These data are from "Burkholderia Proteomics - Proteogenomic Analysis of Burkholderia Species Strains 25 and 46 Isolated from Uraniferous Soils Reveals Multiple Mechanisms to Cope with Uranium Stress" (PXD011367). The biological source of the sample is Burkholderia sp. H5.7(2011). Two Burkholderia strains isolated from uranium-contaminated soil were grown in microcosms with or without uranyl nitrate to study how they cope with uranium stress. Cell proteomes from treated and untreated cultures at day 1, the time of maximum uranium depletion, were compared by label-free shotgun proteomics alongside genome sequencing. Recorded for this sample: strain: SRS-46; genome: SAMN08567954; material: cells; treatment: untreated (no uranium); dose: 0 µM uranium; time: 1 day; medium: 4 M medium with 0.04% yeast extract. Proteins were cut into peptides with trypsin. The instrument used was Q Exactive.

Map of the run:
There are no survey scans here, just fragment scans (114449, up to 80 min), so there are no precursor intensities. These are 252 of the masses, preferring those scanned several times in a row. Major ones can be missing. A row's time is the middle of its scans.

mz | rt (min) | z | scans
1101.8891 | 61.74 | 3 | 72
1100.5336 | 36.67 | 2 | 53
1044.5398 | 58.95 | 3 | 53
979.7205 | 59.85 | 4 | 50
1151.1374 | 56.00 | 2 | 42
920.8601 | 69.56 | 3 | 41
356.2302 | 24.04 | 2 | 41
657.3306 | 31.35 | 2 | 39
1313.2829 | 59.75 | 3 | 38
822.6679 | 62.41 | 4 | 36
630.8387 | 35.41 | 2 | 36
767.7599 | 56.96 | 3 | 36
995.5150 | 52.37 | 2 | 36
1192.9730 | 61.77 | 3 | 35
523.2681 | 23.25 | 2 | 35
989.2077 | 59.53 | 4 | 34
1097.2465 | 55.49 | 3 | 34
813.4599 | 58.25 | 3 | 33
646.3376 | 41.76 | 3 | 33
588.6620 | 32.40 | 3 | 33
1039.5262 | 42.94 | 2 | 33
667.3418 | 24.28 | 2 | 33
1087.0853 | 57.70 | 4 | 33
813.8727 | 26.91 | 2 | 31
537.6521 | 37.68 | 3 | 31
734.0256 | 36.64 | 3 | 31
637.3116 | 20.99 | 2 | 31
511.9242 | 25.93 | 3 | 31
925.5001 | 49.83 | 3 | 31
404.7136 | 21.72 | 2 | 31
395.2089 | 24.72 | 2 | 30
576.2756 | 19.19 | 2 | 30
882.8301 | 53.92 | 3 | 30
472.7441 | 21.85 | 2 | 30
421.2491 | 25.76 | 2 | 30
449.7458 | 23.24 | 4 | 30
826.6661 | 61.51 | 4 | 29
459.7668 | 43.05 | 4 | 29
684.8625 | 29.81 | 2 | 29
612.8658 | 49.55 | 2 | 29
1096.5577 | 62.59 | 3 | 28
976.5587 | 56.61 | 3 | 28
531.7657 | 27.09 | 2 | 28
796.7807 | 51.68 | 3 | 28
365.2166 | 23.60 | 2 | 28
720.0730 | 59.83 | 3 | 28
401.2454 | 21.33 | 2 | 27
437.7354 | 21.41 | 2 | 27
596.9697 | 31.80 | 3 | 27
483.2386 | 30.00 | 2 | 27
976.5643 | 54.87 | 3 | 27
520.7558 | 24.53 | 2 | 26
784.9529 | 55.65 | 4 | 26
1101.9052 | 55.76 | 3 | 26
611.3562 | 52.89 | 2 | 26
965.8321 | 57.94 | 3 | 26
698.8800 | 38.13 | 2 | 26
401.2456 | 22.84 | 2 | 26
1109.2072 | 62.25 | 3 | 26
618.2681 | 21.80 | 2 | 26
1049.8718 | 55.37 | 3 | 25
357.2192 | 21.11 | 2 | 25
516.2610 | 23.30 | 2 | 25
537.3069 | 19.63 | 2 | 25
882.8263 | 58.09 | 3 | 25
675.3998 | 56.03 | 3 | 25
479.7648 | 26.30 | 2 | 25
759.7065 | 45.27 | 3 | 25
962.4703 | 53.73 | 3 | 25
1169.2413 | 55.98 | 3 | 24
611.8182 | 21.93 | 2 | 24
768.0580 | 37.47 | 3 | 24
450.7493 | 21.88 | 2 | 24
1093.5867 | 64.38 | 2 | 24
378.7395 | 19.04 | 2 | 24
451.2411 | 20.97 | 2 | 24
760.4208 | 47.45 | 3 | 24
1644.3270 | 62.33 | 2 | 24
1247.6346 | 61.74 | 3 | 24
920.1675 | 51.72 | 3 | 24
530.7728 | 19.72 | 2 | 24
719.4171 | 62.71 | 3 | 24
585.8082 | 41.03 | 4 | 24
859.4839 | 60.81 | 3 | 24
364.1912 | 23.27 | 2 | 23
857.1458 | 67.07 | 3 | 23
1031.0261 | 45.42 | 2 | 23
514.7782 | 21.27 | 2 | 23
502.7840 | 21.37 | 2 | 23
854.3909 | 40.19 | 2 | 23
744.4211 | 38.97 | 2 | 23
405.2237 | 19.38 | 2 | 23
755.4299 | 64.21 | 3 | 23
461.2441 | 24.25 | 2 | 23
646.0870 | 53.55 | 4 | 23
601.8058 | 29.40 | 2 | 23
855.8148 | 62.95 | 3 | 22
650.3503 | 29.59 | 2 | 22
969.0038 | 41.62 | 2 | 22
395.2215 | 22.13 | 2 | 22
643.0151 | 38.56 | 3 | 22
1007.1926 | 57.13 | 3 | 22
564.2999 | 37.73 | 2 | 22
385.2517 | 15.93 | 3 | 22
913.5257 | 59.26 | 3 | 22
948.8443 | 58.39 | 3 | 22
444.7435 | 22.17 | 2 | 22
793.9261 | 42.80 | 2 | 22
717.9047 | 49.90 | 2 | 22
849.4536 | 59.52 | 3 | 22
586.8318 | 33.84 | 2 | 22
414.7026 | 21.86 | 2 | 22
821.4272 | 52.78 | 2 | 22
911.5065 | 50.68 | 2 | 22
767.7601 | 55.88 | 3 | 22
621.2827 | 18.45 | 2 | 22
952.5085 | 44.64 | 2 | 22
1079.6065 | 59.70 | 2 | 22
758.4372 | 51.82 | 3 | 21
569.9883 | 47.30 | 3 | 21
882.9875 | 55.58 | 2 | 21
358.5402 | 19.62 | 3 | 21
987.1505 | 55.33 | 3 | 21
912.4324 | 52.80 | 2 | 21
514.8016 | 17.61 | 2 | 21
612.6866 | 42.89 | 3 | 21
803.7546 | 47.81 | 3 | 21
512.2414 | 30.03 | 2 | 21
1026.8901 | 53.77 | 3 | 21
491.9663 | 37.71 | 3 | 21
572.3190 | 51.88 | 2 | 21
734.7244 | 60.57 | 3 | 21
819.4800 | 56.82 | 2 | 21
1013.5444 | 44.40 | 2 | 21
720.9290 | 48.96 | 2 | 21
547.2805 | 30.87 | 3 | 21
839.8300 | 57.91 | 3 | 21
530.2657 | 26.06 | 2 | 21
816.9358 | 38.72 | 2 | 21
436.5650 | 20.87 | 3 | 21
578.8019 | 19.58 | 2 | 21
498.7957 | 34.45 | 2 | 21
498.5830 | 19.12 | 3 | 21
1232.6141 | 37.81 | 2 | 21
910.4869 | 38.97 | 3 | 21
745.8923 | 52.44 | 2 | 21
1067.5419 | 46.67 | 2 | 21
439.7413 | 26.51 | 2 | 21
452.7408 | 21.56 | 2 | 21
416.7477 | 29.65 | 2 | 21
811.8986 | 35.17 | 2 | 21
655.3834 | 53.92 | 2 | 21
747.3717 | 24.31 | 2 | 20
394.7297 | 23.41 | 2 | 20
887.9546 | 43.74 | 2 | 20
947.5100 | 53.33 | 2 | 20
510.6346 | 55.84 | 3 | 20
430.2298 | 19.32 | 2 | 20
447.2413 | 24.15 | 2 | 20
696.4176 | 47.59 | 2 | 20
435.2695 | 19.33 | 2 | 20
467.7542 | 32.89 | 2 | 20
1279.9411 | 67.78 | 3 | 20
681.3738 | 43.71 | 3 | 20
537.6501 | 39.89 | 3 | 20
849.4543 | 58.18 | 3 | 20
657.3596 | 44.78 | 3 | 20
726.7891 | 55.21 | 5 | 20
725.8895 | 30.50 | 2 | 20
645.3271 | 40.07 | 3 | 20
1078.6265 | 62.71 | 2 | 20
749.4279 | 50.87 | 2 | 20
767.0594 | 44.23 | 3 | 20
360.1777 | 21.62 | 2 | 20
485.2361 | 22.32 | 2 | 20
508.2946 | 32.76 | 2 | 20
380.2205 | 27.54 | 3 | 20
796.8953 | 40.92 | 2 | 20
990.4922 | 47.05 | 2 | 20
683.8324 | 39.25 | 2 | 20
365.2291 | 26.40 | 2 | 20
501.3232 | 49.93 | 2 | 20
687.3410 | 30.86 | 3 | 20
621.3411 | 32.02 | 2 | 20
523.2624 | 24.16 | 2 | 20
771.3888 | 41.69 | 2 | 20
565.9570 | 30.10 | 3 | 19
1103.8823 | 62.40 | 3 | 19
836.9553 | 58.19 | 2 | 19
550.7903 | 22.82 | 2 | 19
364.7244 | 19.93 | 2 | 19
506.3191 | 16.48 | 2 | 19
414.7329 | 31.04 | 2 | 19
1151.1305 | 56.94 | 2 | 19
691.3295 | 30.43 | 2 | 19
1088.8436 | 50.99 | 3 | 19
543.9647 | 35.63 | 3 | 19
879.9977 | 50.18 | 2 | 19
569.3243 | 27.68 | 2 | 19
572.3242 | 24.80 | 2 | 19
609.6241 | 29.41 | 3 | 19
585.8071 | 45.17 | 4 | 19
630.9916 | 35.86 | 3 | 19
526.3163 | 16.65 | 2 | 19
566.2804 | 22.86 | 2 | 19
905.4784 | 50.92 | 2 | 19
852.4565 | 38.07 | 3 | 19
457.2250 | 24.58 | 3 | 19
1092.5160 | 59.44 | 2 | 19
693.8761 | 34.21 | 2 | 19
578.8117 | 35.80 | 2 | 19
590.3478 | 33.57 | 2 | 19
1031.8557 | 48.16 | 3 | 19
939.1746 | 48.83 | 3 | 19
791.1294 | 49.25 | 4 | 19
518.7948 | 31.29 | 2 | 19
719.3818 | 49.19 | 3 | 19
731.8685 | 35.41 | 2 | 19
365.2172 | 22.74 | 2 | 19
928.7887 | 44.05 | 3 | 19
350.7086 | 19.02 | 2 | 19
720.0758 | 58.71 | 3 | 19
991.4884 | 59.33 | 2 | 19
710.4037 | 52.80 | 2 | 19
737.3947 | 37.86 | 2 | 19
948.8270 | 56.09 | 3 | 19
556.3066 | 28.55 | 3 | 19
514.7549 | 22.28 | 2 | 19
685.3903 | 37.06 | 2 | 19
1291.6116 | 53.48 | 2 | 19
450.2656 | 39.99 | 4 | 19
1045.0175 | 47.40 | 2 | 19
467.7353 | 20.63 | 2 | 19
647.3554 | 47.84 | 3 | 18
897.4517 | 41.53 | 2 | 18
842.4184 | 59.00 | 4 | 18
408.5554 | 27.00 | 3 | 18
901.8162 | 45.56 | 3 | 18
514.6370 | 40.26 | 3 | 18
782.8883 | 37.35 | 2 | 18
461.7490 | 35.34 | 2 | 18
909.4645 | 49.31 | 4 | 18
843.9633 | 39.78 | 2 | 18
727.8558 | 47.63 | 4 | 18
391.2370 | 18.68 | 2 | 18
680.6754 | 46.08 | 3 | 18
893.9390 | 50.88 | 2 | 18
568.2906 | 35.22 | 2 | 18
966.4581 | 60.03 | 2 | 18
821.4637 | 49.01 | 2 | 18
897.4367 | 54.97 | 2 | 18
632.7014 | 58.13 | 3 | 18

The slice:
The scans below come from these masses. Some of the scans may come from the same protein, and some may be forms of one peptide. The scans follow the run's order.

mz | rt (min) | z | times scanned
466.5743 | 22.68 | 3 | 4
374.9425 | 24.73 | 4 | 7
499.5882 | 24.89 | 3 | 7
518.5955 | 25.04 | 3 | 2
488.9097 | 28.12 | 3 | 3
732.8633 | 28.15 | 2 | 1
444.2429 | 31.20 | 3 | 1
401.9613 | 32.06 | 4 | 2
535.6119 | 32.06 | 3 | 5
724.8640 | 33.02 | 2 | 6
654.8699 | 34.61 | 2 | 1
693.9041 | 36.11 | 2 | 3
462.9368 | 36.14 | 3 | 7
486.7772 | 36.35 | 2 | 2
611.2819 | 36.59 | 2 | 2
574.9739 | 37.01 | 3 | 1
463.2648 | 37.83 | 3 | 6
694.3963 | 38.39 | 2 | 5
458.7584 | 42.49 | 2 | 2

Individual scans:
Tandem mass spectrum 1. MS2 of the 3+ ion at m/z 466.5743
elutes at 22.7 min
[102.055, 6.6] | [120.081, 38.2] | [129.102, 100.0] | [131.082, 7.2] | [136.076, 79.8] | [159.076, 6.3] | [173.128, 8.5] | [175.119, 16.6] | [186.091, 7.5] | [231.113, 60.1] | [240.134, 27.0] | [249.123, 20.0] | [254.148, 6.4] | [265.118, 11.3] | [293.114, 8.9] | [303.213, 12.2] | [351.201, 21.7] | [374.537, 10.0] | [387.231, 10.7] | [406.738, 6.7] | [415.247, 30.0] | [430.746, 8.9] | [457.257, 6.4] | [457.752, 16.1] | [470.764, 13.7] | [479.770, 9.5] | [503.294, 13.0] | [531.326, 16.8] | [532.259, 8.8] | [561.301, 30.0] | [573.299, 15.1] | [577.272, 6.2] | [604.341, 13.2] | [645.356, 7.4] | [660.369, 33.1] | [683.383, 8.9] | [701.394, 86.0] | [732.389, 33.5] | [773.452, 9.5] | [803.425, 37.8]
Annotation:
* 102.06 = a1
* 120.08 = imm. F
* 129.10 = y1-H2O
* 136.08 = imm. Y
* 249.12 = a2
* 265.12 = int. YE-CO
* 293.11 = int. YE
* 303.21 = y2
* 351.20 = y6^2
* 374.54 = y9^3
* 406.74 = y7-NH3^2
* 415.25 = y7^2
* 470.76 = y8-H2O^2
* 479.77 = y8^2
* 503.29 = y4
* 561.30 = y9^2
* 604.34 = y5
* 683.38 = y6-H2O
* 701.39 = y6
Peptide: EFYEKPTAERK
ID confidence: 99%

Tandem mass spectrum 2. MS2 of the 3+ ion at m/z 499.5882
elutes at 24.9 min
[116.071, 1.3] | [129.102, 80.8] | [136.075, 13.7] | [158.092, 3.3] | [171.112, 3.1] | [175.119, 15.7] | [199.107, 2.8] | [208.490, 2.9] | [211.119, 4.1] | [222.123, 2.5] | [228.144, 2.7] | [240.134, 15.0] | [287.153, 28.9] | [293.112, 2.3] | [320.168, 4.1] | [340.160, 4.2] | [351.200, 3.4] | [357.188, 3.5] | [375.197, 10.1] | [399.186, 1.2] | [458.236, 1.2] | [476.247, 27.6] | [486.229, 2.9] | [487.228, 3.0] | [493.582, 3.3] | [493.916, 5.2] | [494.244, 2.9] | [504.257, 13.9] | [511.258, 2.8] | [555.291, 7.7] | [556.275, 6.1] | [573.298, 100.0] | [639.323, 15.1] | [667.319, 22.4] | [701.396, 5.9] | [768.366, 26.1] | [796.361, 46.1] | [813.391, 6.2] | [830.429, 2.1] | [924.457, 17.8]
Annotation:
* 136.08 = imm. Y
* 158.09 = y1-NH3
* 171.11 = int. PT-CO
* 175.12 = y1
* 199.11 = int. PT
* 211.12 = b2-NH3
* 228.14 = b2
* 287.15 = y5^2
* 293.11 = int. YE
* 340.16 = b3-NH3
* 351.20 = y6^2
* 357.19 = b3
* 375.20 = y3
* 399.19 = int. PTAE
* 458.24 = y4-H2O
* 476.25 = y4
* 487.23 = b4-NH3
* 493.58 = precursor-H2O^3
* 493.92 = precursor-NH3^3
* 504.26 = b4
* 511.26 = b8^2
* 555.29 = y5-H2O
* 556.28 = y5-NH3
* 573.30 = y5
* 639.32 = a5
* 667.32 = b5
* 701.40 = y6
* 768.37 = a6
* 796.36 = b6
* 830.43 = y7
* 924.46 = b7
Peptide: AREFYEKPTAER
ID confidence: 99%

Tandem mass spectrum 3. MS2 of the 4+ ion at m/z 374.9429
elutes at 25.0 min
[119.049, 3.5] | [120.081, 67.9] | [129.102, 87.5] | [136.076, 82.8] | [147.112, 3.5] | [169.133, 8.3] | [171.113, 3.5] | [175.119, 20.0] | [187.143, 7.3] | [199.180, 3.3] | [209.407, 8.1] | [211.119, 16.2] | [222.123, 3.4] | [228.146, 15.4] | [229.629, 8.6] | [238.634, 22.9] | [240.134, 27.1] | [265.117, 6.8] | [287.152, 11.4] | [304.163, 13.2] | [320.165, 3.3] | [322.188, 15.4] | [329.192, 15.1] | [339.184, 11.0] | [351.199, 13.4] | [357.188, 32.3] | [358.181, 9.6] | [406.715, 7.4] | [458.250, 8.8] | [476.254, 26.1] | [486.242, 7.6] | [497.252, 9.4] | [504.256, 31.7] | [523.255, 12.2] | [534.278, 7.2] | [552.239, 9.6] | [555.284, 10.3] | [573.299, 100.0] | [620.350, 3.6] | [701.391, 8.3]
The same neutral mass as scan 2, in a different charge state and at about the same time. Recurring here: that scan's b2, b3, b4, y1, y5, y5^2, y6 and y6^2.
Annotation:
* 120.08 = imm. F
* 136.08 = imm. Y
* 175.12 = y1
* 211.12 = b2-NH3
* 228.15 = b2
* 287.15 = y5^2
* 304.16 = y2
* 329.19 = a3
* 351.20 = y6^2
* 357.19 = b3
* 406.72 = y7-H2O^2
* 486.24 = b4-H2O
* 497.25 = y8^2
* 504.26 = b4
* 555.28 = y5-H2O
* 573.30 = y5
* 701.39 = y6
Peptide: AREFYEKPTAER
ID confidence: 99%

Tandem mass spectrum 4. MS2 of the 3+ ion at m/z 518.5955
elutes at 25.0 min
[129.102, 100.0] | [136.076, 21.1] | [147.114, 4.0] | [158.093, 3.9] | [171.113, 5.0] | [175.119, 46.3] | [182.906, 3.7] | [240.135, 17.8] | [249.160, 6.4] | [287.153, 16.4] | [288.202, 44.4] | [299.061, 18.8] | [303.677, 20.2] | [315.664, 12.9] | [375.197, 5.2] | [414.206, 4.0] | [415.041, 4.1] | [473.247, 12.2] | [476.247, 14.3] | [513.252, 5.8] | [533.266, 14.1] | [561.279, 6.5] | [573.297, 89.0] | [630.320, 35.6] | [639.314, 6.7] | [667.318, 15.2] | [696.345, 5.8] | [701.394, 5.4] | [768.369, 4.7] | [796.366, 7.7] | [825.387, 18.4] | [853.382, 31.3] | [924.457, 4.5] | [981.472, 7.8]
Annotation:
* 136.08 = imm. Y
* 158.09 = y1-NH3
* 175.12 = y1
* 287.15 = y5^2
* 375.20 = y3
* 414.21 = b3
* 476.25 = y4
* 561.28 = b4
* 573.30 = y5
* 701.39 = y6
* 825.39 = a6
* 853.38 = b6
* 981.47 = b7
Peptide: ARE[+57.0215]FYEKPTAER
ID confidence: 30%
Could also be: [+57.0215]-AREFYEKPTAER, probability 25%; AREFYE[+57.0215]KPTAER, probability 10%

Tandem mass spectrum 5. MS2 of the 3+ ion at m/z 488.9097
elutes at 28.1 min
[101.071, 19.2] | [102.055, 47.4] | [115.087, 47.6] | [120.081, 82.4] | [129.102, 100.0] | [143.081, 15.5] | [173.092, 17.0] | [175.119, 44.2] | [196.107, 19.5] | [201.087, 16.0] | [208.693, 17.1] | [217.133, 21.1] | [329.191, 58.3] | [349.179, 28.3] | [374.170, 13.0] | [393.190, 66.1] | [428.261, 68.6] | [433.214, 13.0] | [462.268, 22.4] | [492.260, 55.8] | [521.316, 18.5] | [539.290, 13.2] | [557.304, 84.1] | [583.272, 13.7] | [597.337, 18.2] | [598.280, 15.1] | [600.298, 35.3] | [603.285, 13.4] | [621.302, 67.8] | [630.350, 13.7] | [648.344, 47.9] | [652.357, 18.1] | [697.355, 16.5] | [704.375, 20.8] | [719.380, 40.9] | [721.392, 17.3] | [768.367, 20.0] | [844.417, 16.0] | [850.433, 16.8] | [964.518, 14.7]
Annotation:
* 102.06 = imm. E
* 120.08 = imm. F
* 175.12 = y1
* 329.19 = y3-CH4SO
* 349.18 = b6^2
* 374.17 = int. EPF
* 393.19 = y3
* 428.26 = y4-CH4SO
* 433.21 = y7^2
* 492.26 = y4
* 557.30 = y5-CH4SO
* 583.27 = b5-NH3
* 600.30 = b5
* 603.29 = y5-H2O
* 621.30 = y5
* 697.36 = b6
* 704.38 = y6-CH4SO
* 768.37 = y6
* 844.42 = b7
Peptide: VKENEPFEVAM[+15.9949]R
ID confidence: 98%

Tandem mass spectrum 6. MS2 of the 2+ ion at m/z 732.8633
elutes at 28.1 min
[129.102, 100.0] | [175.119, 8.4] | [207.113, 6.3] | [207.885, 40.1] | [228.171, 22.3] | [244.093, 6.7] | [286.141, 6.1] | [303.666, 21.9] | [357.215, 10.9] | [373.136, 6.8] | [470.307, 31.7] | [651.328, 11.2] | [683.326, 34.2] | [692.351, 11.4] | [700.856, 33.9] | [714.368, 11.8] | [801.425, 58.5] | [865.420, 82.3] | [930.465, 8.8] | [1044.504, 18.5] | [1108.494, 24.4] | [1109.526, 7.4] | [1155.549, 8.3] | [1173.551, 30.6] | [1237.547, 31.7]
Annotation:
* 175.12 = y1
* 228.17 = b2
* 357.22 = b3
* 373.14 = int. ENE
* 651.33 = y11-CH4SO^2
* 683.33 = y11^2
* 801.43 = y7-CH4SO
* 865.42 = y7
* 930.47 = y8-CH4SO
* 1044.50 = y9-CH4SO
* 1108.49 = y9
* 1173.55 = y10-CH4SO
* 1237.55 = y10
Peptide: VKENEPFEVAM[+15.9949]R
ID confidence: 90%

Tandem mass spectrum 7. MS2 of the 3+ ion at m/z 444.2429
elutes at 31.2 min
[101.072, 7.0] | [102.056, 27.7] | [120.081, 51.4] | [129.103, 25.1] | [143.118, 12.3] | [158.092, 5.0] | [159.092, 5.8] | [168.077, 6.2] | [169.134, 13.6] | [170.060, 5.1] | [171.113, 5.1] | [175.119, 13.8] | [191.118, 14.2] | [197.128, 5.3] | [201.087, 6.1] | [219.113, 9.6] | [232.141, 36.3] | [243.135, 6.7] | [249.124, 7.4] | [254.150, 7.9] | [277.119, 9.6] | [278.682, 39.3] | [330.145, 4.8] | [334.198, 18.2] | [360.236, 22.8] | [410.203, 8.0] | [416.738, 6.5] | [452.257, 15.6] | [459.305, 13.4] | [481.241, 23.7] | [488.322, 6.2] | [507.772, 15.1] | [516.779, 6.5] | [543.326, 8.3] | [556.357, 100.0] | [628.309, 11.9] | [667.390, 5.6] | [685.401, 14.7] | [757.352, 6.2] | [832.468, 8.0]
Annotation:
* 101.07 = a1
* 102.06 = imm. E
* 120.08 = imm. F
* 143.12 = int. GL-CO
* 158.09 = a2
* 168.08 = b2-H2O
* 169.13 = int. PV-CO
* 171.11 = int. GL
* 175.12 = y1
* 191.12 = int. AF-CO
* 197.13 = int. PV
* 201.09 = int. EA
* 219.11 = int. AF
* 232.14 = y2
* 243.14 = int. LE
* 249.12 = int. FE-CO
* 277.12 = int. FE
* 278.68 = y5^2
* 334.20 = y6-H2O^2
* 360.24 = y3
* 410.20 = b4-H2O
* 416.74 = y7^2
* 452.26 = y8^2
* 459.31 = y4
* 481.24 = b5-H2O
* 507.77 = y9-H2O^2
* 516.78 = y9^2
* 556.36 = y5
* 628.31 = b6-H2O
* 667.39 = y6-H2O
* 685.40 = y6
* 757.35 = b7-H2O
* 832.47 = y7
Peptide: QGLEAFEPVKGR
ID confidence: 99%

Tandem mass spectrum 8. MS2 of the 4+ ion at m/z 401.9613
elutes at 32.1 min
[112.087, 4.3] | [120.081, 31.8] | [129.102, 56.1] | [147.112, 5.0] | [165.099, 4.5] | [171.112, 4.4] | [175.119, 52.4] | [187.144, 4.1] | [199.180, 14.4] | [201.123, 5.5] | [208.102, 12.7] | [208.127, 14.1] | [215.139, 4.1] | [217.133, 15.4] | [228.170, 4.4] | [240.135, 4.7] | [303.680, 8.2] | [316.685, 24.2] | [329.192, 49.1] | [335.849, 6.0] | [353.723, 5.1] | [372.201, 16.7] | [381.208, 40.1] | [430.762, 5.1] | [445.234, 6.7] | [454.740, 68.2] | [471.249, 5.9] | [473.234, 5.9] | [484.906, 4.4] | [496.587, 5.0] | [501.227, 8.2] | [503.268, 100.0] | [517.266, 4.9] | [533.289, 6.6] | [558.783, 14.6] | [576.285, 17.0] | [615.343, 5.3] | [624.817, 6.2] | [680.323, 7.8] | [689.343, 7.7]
Compared with scan 5, the neutral mass is about 140.11 Da heavier. Shared peaks include that scan's y1. Moved by the same mass, divided by the ion's charge: scan 5's y3 to 533.29 (y4 here), y7^2 to 503.27 (y8^2 here).
Annotation:
* 112.09 = imm. R-NH3
* 120.08 = imm. F
* 171.11 = int. VA
* 175.12 = y1
* 228.17 = b2
* 316.69 = y5^2
* 335.85 = y8^3
* 372.20 = y6-H2O^2
* 381.21 = y6^2
* 445.23 = y3-NH3
* 454.74 = y7^2
* 471.25 = b4
* 501.23 = int. KENE
* 503.27 = y8^2
* 533.29 = y4
* 558.78 = y9-H2O^2
* 615.34 = y5-NH3
* 624.82 = y10^2
* 680.32 = b6-NH3
* 689.34 = y11^2
Peptide: VKENEPFEVAMRR
ID confidence: 99%

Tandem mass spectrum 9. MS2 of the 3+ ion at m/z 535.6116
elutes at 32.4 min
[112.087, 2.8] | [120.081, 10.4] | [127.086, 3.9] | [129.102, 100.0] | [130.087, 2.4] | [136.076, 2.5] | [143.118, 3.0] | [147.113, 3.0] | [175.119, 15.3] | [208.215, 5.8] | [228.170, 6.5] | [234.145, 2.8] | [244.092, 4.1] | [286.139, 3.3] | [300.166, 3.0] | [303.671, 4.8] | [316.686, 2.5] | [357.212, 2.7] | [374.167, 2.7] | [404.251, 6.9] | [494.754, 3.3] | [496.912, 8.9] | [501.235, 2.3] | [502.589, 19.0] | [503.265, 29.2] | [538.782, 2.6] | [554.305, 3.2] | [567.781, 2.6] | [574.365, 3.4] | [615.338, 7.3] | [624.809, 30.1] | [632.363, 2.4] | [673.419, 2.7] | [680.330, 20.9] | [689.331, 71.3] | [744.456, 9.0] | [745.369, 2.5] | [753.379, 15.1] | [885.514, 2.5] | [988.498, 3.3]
The same neutral mass as scan 8, in a different charge state and at about the same time. The peaks in common include that scan's b2, y1, y5^2, y8^2, y10^2 and y11^2.
Annotation:
* 112.09 = imm. R-NH3
* 120.08 = imm. F
* 175.12 = y1
* 228.17 = b2
* 244.09 = int. EN
* 316.69 = y5^2
* 357.21 = b3
* 374.17 = int. EPF
* 494.75 = y8-NH3^2
* 502.59 = y12^3
* 503.27 = y8^2
* 615.34 = y5-NH3
* 624.81 = y10^2
* 632.36 = y5
* 689.33 = y11^2
* 753.38 = y12^2
* 988.50 = y8-NH3
Peptide: VKENEPFEVAMRR
ID confidence: 99%

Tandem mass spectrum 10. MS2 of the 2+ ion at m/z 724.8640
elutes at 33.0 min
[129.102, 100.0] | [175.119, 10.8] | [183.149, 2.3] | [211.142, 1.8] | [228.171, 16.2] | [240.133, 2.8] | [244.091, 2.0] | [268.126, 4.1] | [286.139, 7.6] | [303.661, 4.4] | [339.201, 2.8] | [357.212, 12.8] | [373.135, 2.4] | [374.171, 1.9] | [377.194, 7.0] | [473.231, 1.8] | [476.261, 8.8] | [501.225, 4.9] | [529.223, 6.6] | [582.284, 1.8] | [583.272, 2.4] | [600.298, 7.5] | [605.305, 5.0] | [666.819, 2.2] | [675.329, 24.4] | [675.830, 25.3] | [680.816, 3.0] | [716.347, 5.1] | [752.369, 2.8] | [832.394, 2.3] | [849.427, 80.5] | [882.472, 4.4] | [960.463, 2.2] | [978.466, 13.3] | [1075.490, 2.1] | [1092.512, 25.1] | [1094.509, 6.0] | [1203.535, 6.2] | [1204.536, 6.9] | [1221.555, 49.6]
Against scan 5, this peptide measures about 15.99 Da lighter. Shared peaks include scan 5's b5 and y1. Moved by the same mass: scan 5's y3 to 377.19, y4 to 476.26, y5 to 605.31, y6 to 752.37.
Annotation:
* 175.12 = y1
* 211.14 = b2-NH3
* 228.17 = b2
* 244.09 = int. EN
* 339.20 = b3-H2O
* 357.21 = b3
* 373.14 = int. ENE
* 374.17 = int. EPF
* 377.19 = y3
* 476.26 = y4
* 582.28 = b5-H2O
* 583.27 = b5-NH3
* 600.30 = b5
* 605.31 = y5
* 666.82 = y11-NH3^2
* 675.33 = y11^2
* 675.83 = y11^2 13C
* 716.35 = precursor-NH3^2
* 752.37 = y6
* 832.39 = y7-NH3
* 849.43 = y7
* 960.46 = y8-H2O
* 978.47 = y8
* 1075.49 = y9-NH3
* 1092.51 = y9
* 1203.54 = y10-H2O
* 1204.54 = y10-NH3
* 1221.56 = y10
Peptide: VKENEPFEVAMR
ID confidence: 99%

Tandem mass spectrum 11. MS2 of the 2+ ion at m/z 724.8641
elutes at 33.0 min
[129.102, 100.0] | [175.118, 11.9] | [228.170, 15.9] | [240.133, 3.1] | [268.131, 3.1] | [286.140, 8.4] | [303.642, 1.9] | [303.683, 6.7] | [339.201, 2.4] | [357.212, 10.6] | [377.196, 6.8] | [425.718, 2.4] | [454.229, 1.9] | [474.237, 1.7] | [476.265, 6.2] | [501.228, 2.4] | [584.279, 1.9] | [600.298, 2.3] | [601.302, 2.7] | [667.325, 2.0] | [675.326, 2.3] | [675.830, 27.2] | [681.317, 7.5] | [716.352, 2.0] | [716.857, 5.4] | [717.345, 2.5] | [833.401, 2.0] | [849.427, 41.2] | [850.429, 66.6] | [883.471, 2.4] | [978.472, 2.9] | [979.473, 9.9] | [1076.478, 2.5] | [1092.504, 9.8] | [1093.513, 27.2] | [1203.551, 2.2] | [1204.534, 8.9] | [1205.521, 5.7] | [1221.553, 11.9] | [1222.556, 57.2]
Same precursor as scan 10 and at about the same time. Shared peaks include scan 10's y1, y3, y4, y7, y8, y9, y10 and y11^2.
Annotation:
* 175.12 = y1
* 228.17 = b2
* 339.20 = b3-H2O
* 357.21 = b3
* 377.20 = y3
* 454.23 = b4-NH3
* 476.27 = y4
* 501.23 = int. KENE
* 600.30 = b5
* 675.33 = y11^2
* 716.35 = precursor-NH3^2
* 849.43 = y7
* 978.47 = y8
* 1092.50 = y9
* 1203.55 = y10-H2O
* 1204.53 = y10-NH3
* 1221.55 = y10
Peptide: VKENEPFEVAMR
ID confidence: 99%

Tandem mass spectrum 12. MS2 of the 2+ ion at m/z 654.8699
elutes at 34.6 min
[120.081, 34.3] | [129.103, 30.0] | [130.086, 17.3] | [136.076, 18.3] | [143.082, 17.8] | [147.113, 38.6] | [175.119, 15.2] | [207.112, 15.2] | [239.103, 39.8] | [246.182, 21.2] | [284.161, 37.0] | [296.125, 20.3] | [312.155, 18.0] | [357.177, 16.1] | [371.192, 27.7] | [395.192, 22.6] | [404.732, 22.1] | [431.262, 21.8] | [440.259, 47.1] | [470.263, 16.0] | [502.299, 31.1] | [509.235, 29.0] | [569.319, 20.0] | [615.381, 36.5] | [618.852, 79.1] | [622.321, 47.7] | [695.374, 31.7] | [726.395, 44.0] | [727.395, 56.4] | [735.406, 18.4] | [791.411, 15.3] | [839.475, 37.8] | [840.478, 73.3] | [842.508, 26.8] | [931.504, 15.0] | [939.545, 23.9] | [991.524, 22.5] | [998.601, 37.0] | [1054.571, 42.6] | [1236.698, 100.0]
Annotation:
* 143.08 = b2
* 175.12 = y1
* 371.19 = b4
* 470.26 = b5
* 726.40 = y7
* 839.48 = y8
Peptide: AAIDVLAAQPSPR
ID confidence: 90%

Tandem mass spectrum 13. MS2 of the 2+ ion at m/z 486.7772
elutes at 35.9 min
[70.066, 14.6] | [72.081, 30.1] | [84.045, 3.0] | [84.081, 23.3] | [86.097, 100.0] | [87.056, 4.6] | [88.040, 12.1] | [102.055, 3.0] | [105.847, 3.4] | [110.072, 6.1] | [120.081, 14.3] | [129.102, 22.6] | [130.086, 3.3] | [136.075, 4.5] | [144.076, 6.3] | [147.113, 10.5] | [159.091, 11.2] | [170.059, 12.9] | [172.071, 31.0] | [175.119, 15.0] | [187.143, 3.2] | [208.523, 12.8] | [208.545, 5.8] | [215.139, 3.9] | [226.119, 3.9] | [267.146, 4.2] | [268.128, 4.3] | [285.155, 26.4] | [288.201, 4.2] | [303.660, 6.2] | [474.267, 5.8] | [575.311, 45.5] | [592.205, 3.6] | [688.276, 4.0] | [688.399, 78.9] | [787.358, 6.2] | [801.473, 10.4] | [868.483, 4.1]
Annotation:
* 86.10 = imm. L/I
* 87.06 = a1
* 144.08 = a2
* 172.07 = b2
* 175.12 = y1
* 187.14 = int. LT-CO
* 215.14 = int. LT
* 267.15 = b3-H2O
* 268.13 = b3-NH3
* 285.16 = b3
* 288.20 = y2
* 474.27 = y3
* 575.31 = y4
* 688.40 = y5
* 801.47 = y6
Peptide: NGLLTE[+57.0215]LR
ID confidence: 90%

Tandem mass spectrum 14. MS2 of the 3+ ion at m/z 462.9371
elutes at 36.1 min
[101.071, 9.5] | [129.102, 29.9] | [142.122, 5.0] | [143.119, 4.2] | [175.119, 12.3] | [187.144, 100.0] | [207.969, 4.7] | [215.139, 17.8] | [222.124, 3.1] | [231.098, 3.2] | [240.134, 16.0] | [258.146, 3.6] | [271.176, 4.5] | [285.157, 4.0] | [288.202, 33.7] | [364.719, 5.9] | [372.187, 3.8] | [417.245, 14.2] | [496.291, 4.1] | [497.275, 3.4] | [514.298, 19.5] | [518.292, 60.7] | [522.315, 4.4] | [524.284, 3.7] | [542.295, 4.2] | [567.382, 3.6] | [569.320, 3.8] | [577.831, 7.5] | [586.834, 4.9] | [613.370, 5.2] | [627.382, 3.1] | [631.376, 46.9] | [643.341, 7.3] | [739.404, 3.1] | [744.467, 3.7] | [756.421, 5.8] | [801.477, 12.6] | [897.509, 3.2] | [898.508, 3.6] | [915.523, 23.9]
Annotation:
* 175.12 = y1
* 187.14 = a2
* 215.14 = b2
* 231.10 = int. TE
* 240.13 = int. EK-H2O
* 258.15 = int. EK
* 271.18 = y2-NH3
* 285.16 = int. NGL
* 288.20 = y2
* 372.19 = int. EKN
* 417.25 = y3
* 518.29 = y4
* 522.32 = y9^2
* 577.83 = y10-H2O^2
* 586.83 = y10^2
* 613.37 = y5-H2O
* 631.38 = y5
* 643.34 = b6
* 739.40 = b7-NH3
* 744.47 = y6
* 756.42 = b7
* 801.48 = y7
* 897.51 = y8-H2O
* 898.51 = y8-H2O 13C
* 915.52 = y8
Peptide: TIEKNGLLTELR
ID confidence: 99%

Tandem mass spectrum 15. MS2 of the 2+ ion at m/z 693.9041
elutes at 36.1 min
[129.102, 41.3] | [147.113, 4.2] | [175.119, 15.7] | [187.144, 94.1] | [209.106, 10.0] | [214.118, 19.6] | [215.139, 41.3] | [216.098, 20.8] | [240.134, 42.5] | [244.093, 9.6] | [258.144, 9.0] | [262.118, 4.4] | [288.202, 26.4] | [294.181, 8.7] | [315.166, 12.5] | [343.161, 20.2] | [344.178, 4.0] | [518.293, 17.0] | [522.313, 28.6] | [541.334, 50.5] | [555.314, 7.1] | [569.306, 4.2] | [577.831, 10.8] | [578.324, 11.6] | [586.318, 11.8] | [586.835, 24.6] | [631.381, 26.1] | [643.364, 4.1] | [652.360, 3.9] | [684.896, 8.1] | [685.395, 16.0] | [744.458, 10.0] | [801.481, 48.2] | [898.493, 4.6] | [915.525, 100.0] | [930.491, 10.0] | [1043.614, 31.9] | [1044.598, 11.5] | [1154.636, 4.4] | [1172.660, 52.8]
Same neutral mass as scan 14, at another charge and at about the same time. Recurring here: scan 14's y2, y4, y5, y6, y7, y8, y9^2 and y10^2.
Annotation:
* 175.12 = y1
* 187.14 = a2
* 215.14 = b2
* 240.13 = int. EK-H2O
* 258.14 = int. EK
* 288.20 = y2
* 344.18 = b3
* 518.29 = y4
* 522.31 = y9^2
* 577.83 = y10-H2O^2
* 578.32 = y10-NH3^2
* 586.32 = b5
* 586.84 = y10^2
* 631.38 = y5
* 684.90 = precursor-H2O^2
* 744.46 = y6
* 801.48 = y7
* 898.49 = y8-NH3
* 915.53 = y8
* 1043.61 = y9
* 1172.66 = y10
Peptide: TIEKNGLLTELR
ID confidence: 99%

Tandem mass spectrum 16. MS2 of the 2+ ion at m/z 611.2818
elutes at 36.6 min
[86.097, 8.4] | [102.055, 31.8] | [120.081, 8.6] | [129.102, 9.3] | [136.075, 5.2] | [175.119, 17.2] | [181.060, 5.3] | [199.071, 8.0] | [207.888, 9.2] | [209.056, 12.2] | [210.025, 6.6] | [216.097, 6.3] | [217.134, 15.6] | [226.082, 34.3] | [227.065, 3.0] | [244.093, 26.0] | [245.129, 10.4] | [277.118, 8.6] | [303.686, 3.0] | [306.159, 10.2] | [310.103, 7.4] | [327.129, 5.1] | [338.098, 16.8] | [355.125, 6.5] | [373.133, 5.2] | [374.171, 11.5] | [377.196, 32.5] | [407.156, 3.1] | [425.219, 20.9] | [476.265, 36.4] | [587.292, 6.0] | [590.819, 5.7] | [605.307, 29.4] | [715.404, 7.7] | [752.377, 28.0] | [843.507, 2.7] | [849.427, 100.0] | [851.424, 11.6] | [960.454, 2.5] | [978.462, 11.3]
Compared with scan 10, the neutral mass is about 227.16 Da lighter. The peaks in common include scan 10's y1, y3, y4, y5, y6, y7 and y8. Shifted by that mass: scan 10's b5 to 373.13 (b3 here).
Annotation:
* 102.06 = a1
* 120.08 = imm. F
* 175.12 = y1
* 216.10 = a2
* 217.13 = int. PF-CO
* 226.08 = b2-H2O
* 227.07 = b2-NH3
* 244.09 = b2
* 245.13 = int. PF
* 277.12 = int. FE
* 306.16 = y2
* 355.13 = b3-H2O
* 373.13 = b3
* 374.17 = int. EPF
* 377.20 = y3
* 425.22 = y7^2
* 476.27 = y4
* 587.29 = y5-H2O
* 605.31 = y5
* 752.38 = y6
* 849.43 = y7
* 960.45 = y8-H2O
* 978.46 = y8
Peptide: ENEPFEVAMR
ID confidence: 99%

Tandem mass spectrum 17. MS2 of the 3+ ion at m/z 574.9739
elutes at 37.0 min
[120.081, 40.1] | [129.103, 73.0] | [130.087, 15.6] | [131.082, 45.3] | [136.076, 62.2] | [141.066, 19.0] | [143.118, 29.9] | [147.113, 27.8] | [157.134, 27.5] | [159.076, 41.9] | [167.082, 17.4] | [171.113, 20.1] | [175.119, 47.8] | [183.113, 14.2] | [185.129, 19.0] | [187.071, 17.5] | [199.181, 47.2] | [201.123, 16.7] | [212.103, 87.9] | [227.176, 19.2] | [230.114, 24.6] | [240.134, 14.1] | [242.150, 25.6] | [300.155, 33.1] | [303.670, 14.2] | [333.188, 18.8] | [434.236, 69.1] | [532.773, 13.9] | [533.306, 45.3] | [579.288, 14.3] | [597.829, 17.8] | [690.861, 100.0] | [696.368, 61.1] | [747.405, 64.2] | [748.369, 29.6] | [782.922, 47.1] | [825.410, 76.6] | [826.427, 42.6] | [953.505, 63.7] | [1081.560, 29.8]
Annotation:
* 131.08 = a2
* 136.08 = imm. Y
* 141.07 = b2-H2O
* 143.12 = int. LG-CO
* 157.13 = int. AL-CO
* 159.08 = b2
* 171.11 = int. LG
* 175.12 = y1
* 183.11 = int. VT-H2O
* 185.13 = int. AL
* 187.07 = int. GE
* 201.12 = int. VT
* 212.10 = b3-H2O
* 230.11 = b3
* 242.15 = int. LQ
* 300.16 = int. LGE
* 333.19 = y3
* 434.24 = y4
* 532.77 = y9-NH3^2
* 533.31 = y5
* 597.83 = y10^2
* 690.86 = y12^2
* 696.37 = y6
* 747.41 = y13^2
* 782.92 = y14^2
* 825.41 = y7
* 953.51 = y8
* 1081.56 = y9
Peptide: ASALGELQKEYVTASR
ID confidence: 99%

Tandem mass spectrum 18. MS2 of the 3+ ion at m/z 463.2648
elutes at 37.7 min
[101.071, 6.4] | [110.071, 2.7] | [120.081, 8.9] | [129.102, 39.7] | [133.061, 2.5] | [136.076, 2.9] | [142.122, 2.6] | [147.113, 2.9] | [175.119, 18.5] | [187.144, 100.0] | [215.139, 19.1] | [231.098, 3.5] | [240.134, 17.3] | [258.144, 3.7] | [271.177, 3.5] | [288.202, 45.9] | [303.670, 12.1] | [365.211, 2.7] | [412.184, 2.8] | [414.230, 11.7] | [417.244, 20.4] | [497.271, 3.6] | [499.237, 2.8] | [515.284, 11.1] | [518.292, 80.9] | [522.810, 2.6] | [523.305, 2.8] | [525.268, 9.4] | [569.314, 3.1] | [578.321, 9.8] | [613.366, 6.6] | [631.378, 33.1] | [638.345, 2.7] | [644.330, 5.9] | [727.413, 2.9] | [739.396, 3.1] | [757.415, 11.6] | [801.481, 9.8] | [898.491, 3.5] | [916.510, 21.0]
Compared with scan 15, the neutral mass is about 0.98 Da heavier. Shared peaks include scan 15's b2, y1, y2, y4, y5 and y7. Moved by the same mass, divided by the ion's charge: scan 15's y8 to 916.51, y9^2 to 522.81.
Annotation:
* 175.12 = y1
* 187.14 = a2
* 215.14 = b2
* 231.10 = int. TE
* 240.13 = int. EK-H2O
* 258.14 = int. EK
* 271.18 = y2-NH3
* 288.20 = y2
* 417.24 = y3
* 518.29 = y4
* 522.81 = y9^2
* 578.32 = y10-H2O^2
* 613.37 = y5-H2O
* 631.38 = y5
* 644.33 = b6
* 739.40 = b7-H2O
* 757.42 = b7
* 801.48 = y7
* 898.49 = y8-H2O
* 916.51 = y8
Peptide: TIEKN[+0.9840]GLLTELR
ID confidence: 99%

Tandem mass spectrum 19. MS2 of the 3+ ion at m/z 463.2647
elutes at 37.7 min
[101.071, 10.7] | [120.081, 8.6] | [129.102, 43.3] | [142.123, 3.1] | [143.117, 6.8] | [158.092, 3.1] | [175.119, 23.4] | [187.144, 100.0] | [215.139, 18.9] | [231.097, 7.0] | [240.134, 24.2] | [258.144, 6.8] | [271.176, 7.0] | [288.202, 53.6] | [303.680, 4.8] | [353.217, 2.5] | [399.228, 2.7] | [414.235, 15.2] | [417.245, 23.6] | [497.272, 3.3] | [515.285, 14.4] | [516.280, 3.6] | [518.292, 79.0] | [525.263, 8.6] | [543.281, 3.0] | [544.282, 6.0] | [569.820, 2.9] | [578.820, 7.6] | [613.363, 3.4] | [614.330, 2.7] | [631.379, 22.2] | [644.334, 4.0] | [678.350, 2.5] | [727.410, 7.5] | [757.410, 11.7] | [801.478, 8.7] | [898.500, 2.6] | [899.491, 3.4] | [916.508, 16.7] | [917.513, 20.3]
Same precursor as scan 18 and at about the same time. Shared peaks include scan 18's b7, y1, y2, y3, y4, y5, y7 and y8.
Annotation:
* 158.09 = y1-NH3
* 175.12 = y1
* 187.14 = a2
* 215.14 = b2
* 231.10 = int. TE
* 240.13 = int. EK-H2O
* 258.14 = int. EK
* 271.18 = y2-NH3
* 288.20 = y2
* 414.24 = int. KN[+0.9840]GL
* 417.25 = y3
* 518.29 = y4
* 613.36 = y5-H2O
* 631.38 = y5
* 757.41 = b7
* 801.48 = y7
* 898.50 = y8-H2O
* 899.49 = y8-NH3
* 916.51 = y8
Peptide: TIEKN[+0.9840]GLLTELR
ID confidence: 99%

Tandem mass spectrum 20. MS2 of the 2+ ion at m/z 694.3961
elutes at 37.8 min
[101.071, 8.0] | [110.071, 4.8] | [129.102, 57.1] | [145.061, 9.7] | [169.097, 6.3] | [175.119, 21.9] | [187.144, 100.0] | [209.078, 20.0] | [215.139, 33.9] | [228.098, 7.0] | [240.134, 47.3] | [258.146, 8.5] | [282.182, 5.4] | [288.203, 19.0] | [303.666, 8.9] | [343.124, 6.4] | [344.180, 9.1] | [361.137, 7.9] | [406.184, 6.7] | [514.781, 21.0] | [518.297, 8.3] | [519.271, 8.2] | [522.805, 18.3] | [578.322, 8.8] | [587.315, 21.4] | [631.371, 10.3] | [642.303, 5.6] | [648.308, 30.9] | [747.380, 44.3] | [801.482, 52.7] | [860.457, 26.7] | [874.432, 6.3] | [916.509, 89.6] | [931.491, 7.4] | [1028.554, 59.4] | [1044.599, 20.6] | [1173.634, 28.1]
The same neutral mass as scan 18, at another charge and at about the same time. Shared peaks include that scan's b2, y1, y2, y4, y5, y7, y8 and y9^2.
Annotation:
* 175.12 = y1
* 187.14 = a2
* 215.14 = b2
* 240.13 = int. EK-H2O
* 258.15 = int. EK
* 288.20 = y2
* 344.18 = b3
* 518.30 = y4
* 522.81 = y9^2
* 578.32 = y10-H2O^2
* 631.37 = y5
* 801.48 = y7
* 916.51 = y8
* 1044.60 = y9
* 1173.63 = y10
Peptide: TIEKN[+0.9840]GLLTELR
ID confidence: 99%

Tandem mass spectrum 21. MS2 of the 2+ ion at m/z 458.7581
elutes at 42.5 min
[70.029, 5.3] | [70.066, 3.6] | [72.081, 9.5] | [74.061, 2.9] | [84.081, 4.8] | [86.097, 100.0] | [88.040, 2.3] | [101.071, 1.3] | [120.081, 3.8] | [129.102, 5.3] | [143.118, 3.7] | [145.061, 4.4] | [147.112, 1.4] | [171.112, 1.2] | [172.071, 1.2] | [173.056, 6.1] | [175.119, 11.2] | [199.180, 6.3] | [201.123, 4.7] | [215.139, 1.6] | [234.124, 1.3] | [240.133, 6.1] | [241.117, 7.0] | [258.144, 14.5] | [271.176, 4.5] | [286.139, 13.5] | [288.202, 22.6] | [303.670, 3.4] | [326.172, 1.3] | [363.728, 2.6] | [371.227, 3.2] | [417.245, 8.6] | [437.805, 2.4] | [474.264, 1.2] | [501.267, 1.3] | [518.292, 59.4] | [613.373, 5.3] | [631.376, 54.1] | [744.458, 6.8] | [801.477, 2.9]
Relative to scan 19, this peptide measures about 471.27 Da lighter. The peaks in common include scan 19's y1, y2, y3, y4, y5 and y7. Shifted by that mass: scan 19's b7 to 286.14 (b3 here).
Annotation:
* 74.06 = imm. T
* 86.10 = imm. L/I
* 88.04 = a1
* 143.12 = int. GL-CO
* 145.06 = a2
* 171.11 = int. GL
* 173.06 = b2
* 175.12 = y1
* 215.14 = int. LT
* 258.14 = a3
* 271.18 = y2-NH3
* 286.14 = b3
* 288.20 = y2
* 363.73 = y6-H2O^2
* 417.25 = y3
* 501.27 = y4-NH3
* 518.29 = y4
* 631.38 = y5
* 744.46 = y6
* 801.48 = y7
Peptide: N[+0.9840]GLLTELR
ID confidence: 99%

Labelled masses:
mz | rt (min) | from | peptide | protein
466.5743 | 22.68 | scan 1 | EFYEKPTAERK | rpsU
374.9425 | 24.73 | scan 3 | AREFYEKPTAER | rpsU
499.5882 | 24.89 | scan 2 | AREFYEKPTAER | rpsU
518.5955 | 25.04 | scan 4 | ARE[+57.0215]FYEKPTAER (only a guess) | rpsU, if the peptide is right
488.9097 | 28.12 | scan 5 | VKENEPFEVAM[+15.9949]R | rpsU
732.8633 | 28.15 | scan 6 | VKENEPFEVAM[+15.9949]R | rpsU
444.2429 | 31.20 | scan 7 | QGLEAFEPVKGR | murF
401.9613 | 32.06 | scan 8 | VKENEPFEVAMRR | rpsU
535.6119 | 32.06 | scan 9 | VKENEPFEVAMRR | rpsU
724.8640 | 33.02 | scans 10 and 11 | VKENEPFEVAMR | rpsU
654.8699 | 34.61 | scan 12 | AAIDVLAAQPSPR | murF
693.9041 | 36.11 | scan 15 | TIEKNGLLTELR | rpsU
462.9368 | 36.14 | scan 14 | TIEKNGLLTELR | rpsU
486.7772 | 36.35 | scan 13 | NGLLTE[+57.0215]LR | rpsU
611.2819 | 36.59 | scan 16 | ENEPFEVAMR | rpsU
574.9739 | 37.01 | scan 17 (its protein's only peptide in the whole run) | ASALGELQKEYVTASR | Binding--dependent transport system inner membrane component family protein (A0AA89CJL2) (rests on one peptide)
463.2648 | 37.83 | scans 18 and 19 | TIEKN[+0.9840]GLLTELR | rpsU
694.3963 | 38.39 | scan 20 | TIEKN[+0.9840]GLLTELR | rpsU
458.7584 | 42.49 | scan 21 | N[+0.9840]GLLTELR | rpsU

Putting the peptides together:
- Scans 1, 2, 3, 5, 6, 8, 9, 10, 11, 13, 14, 15, 16, 18, 19, 20 and 21: 7 peptides of Small ribosomal subunit protein bS21 (rpsU, A0A103AN37, Burkholderia ubonensis). These scans cover residues 6-18 and 22-46 of its 70 residues. Scan 4 may belong here too.
- Scans 7 and 12: 2 peptides of UDP-N-acetylmuramoyl-tripeptide--D-alanyl-D-alanine ligase (murF, A0AB74D6M3, Burkholderia ubonensis). These scans cover residues 310-321 and 351-363 of its 468 residues.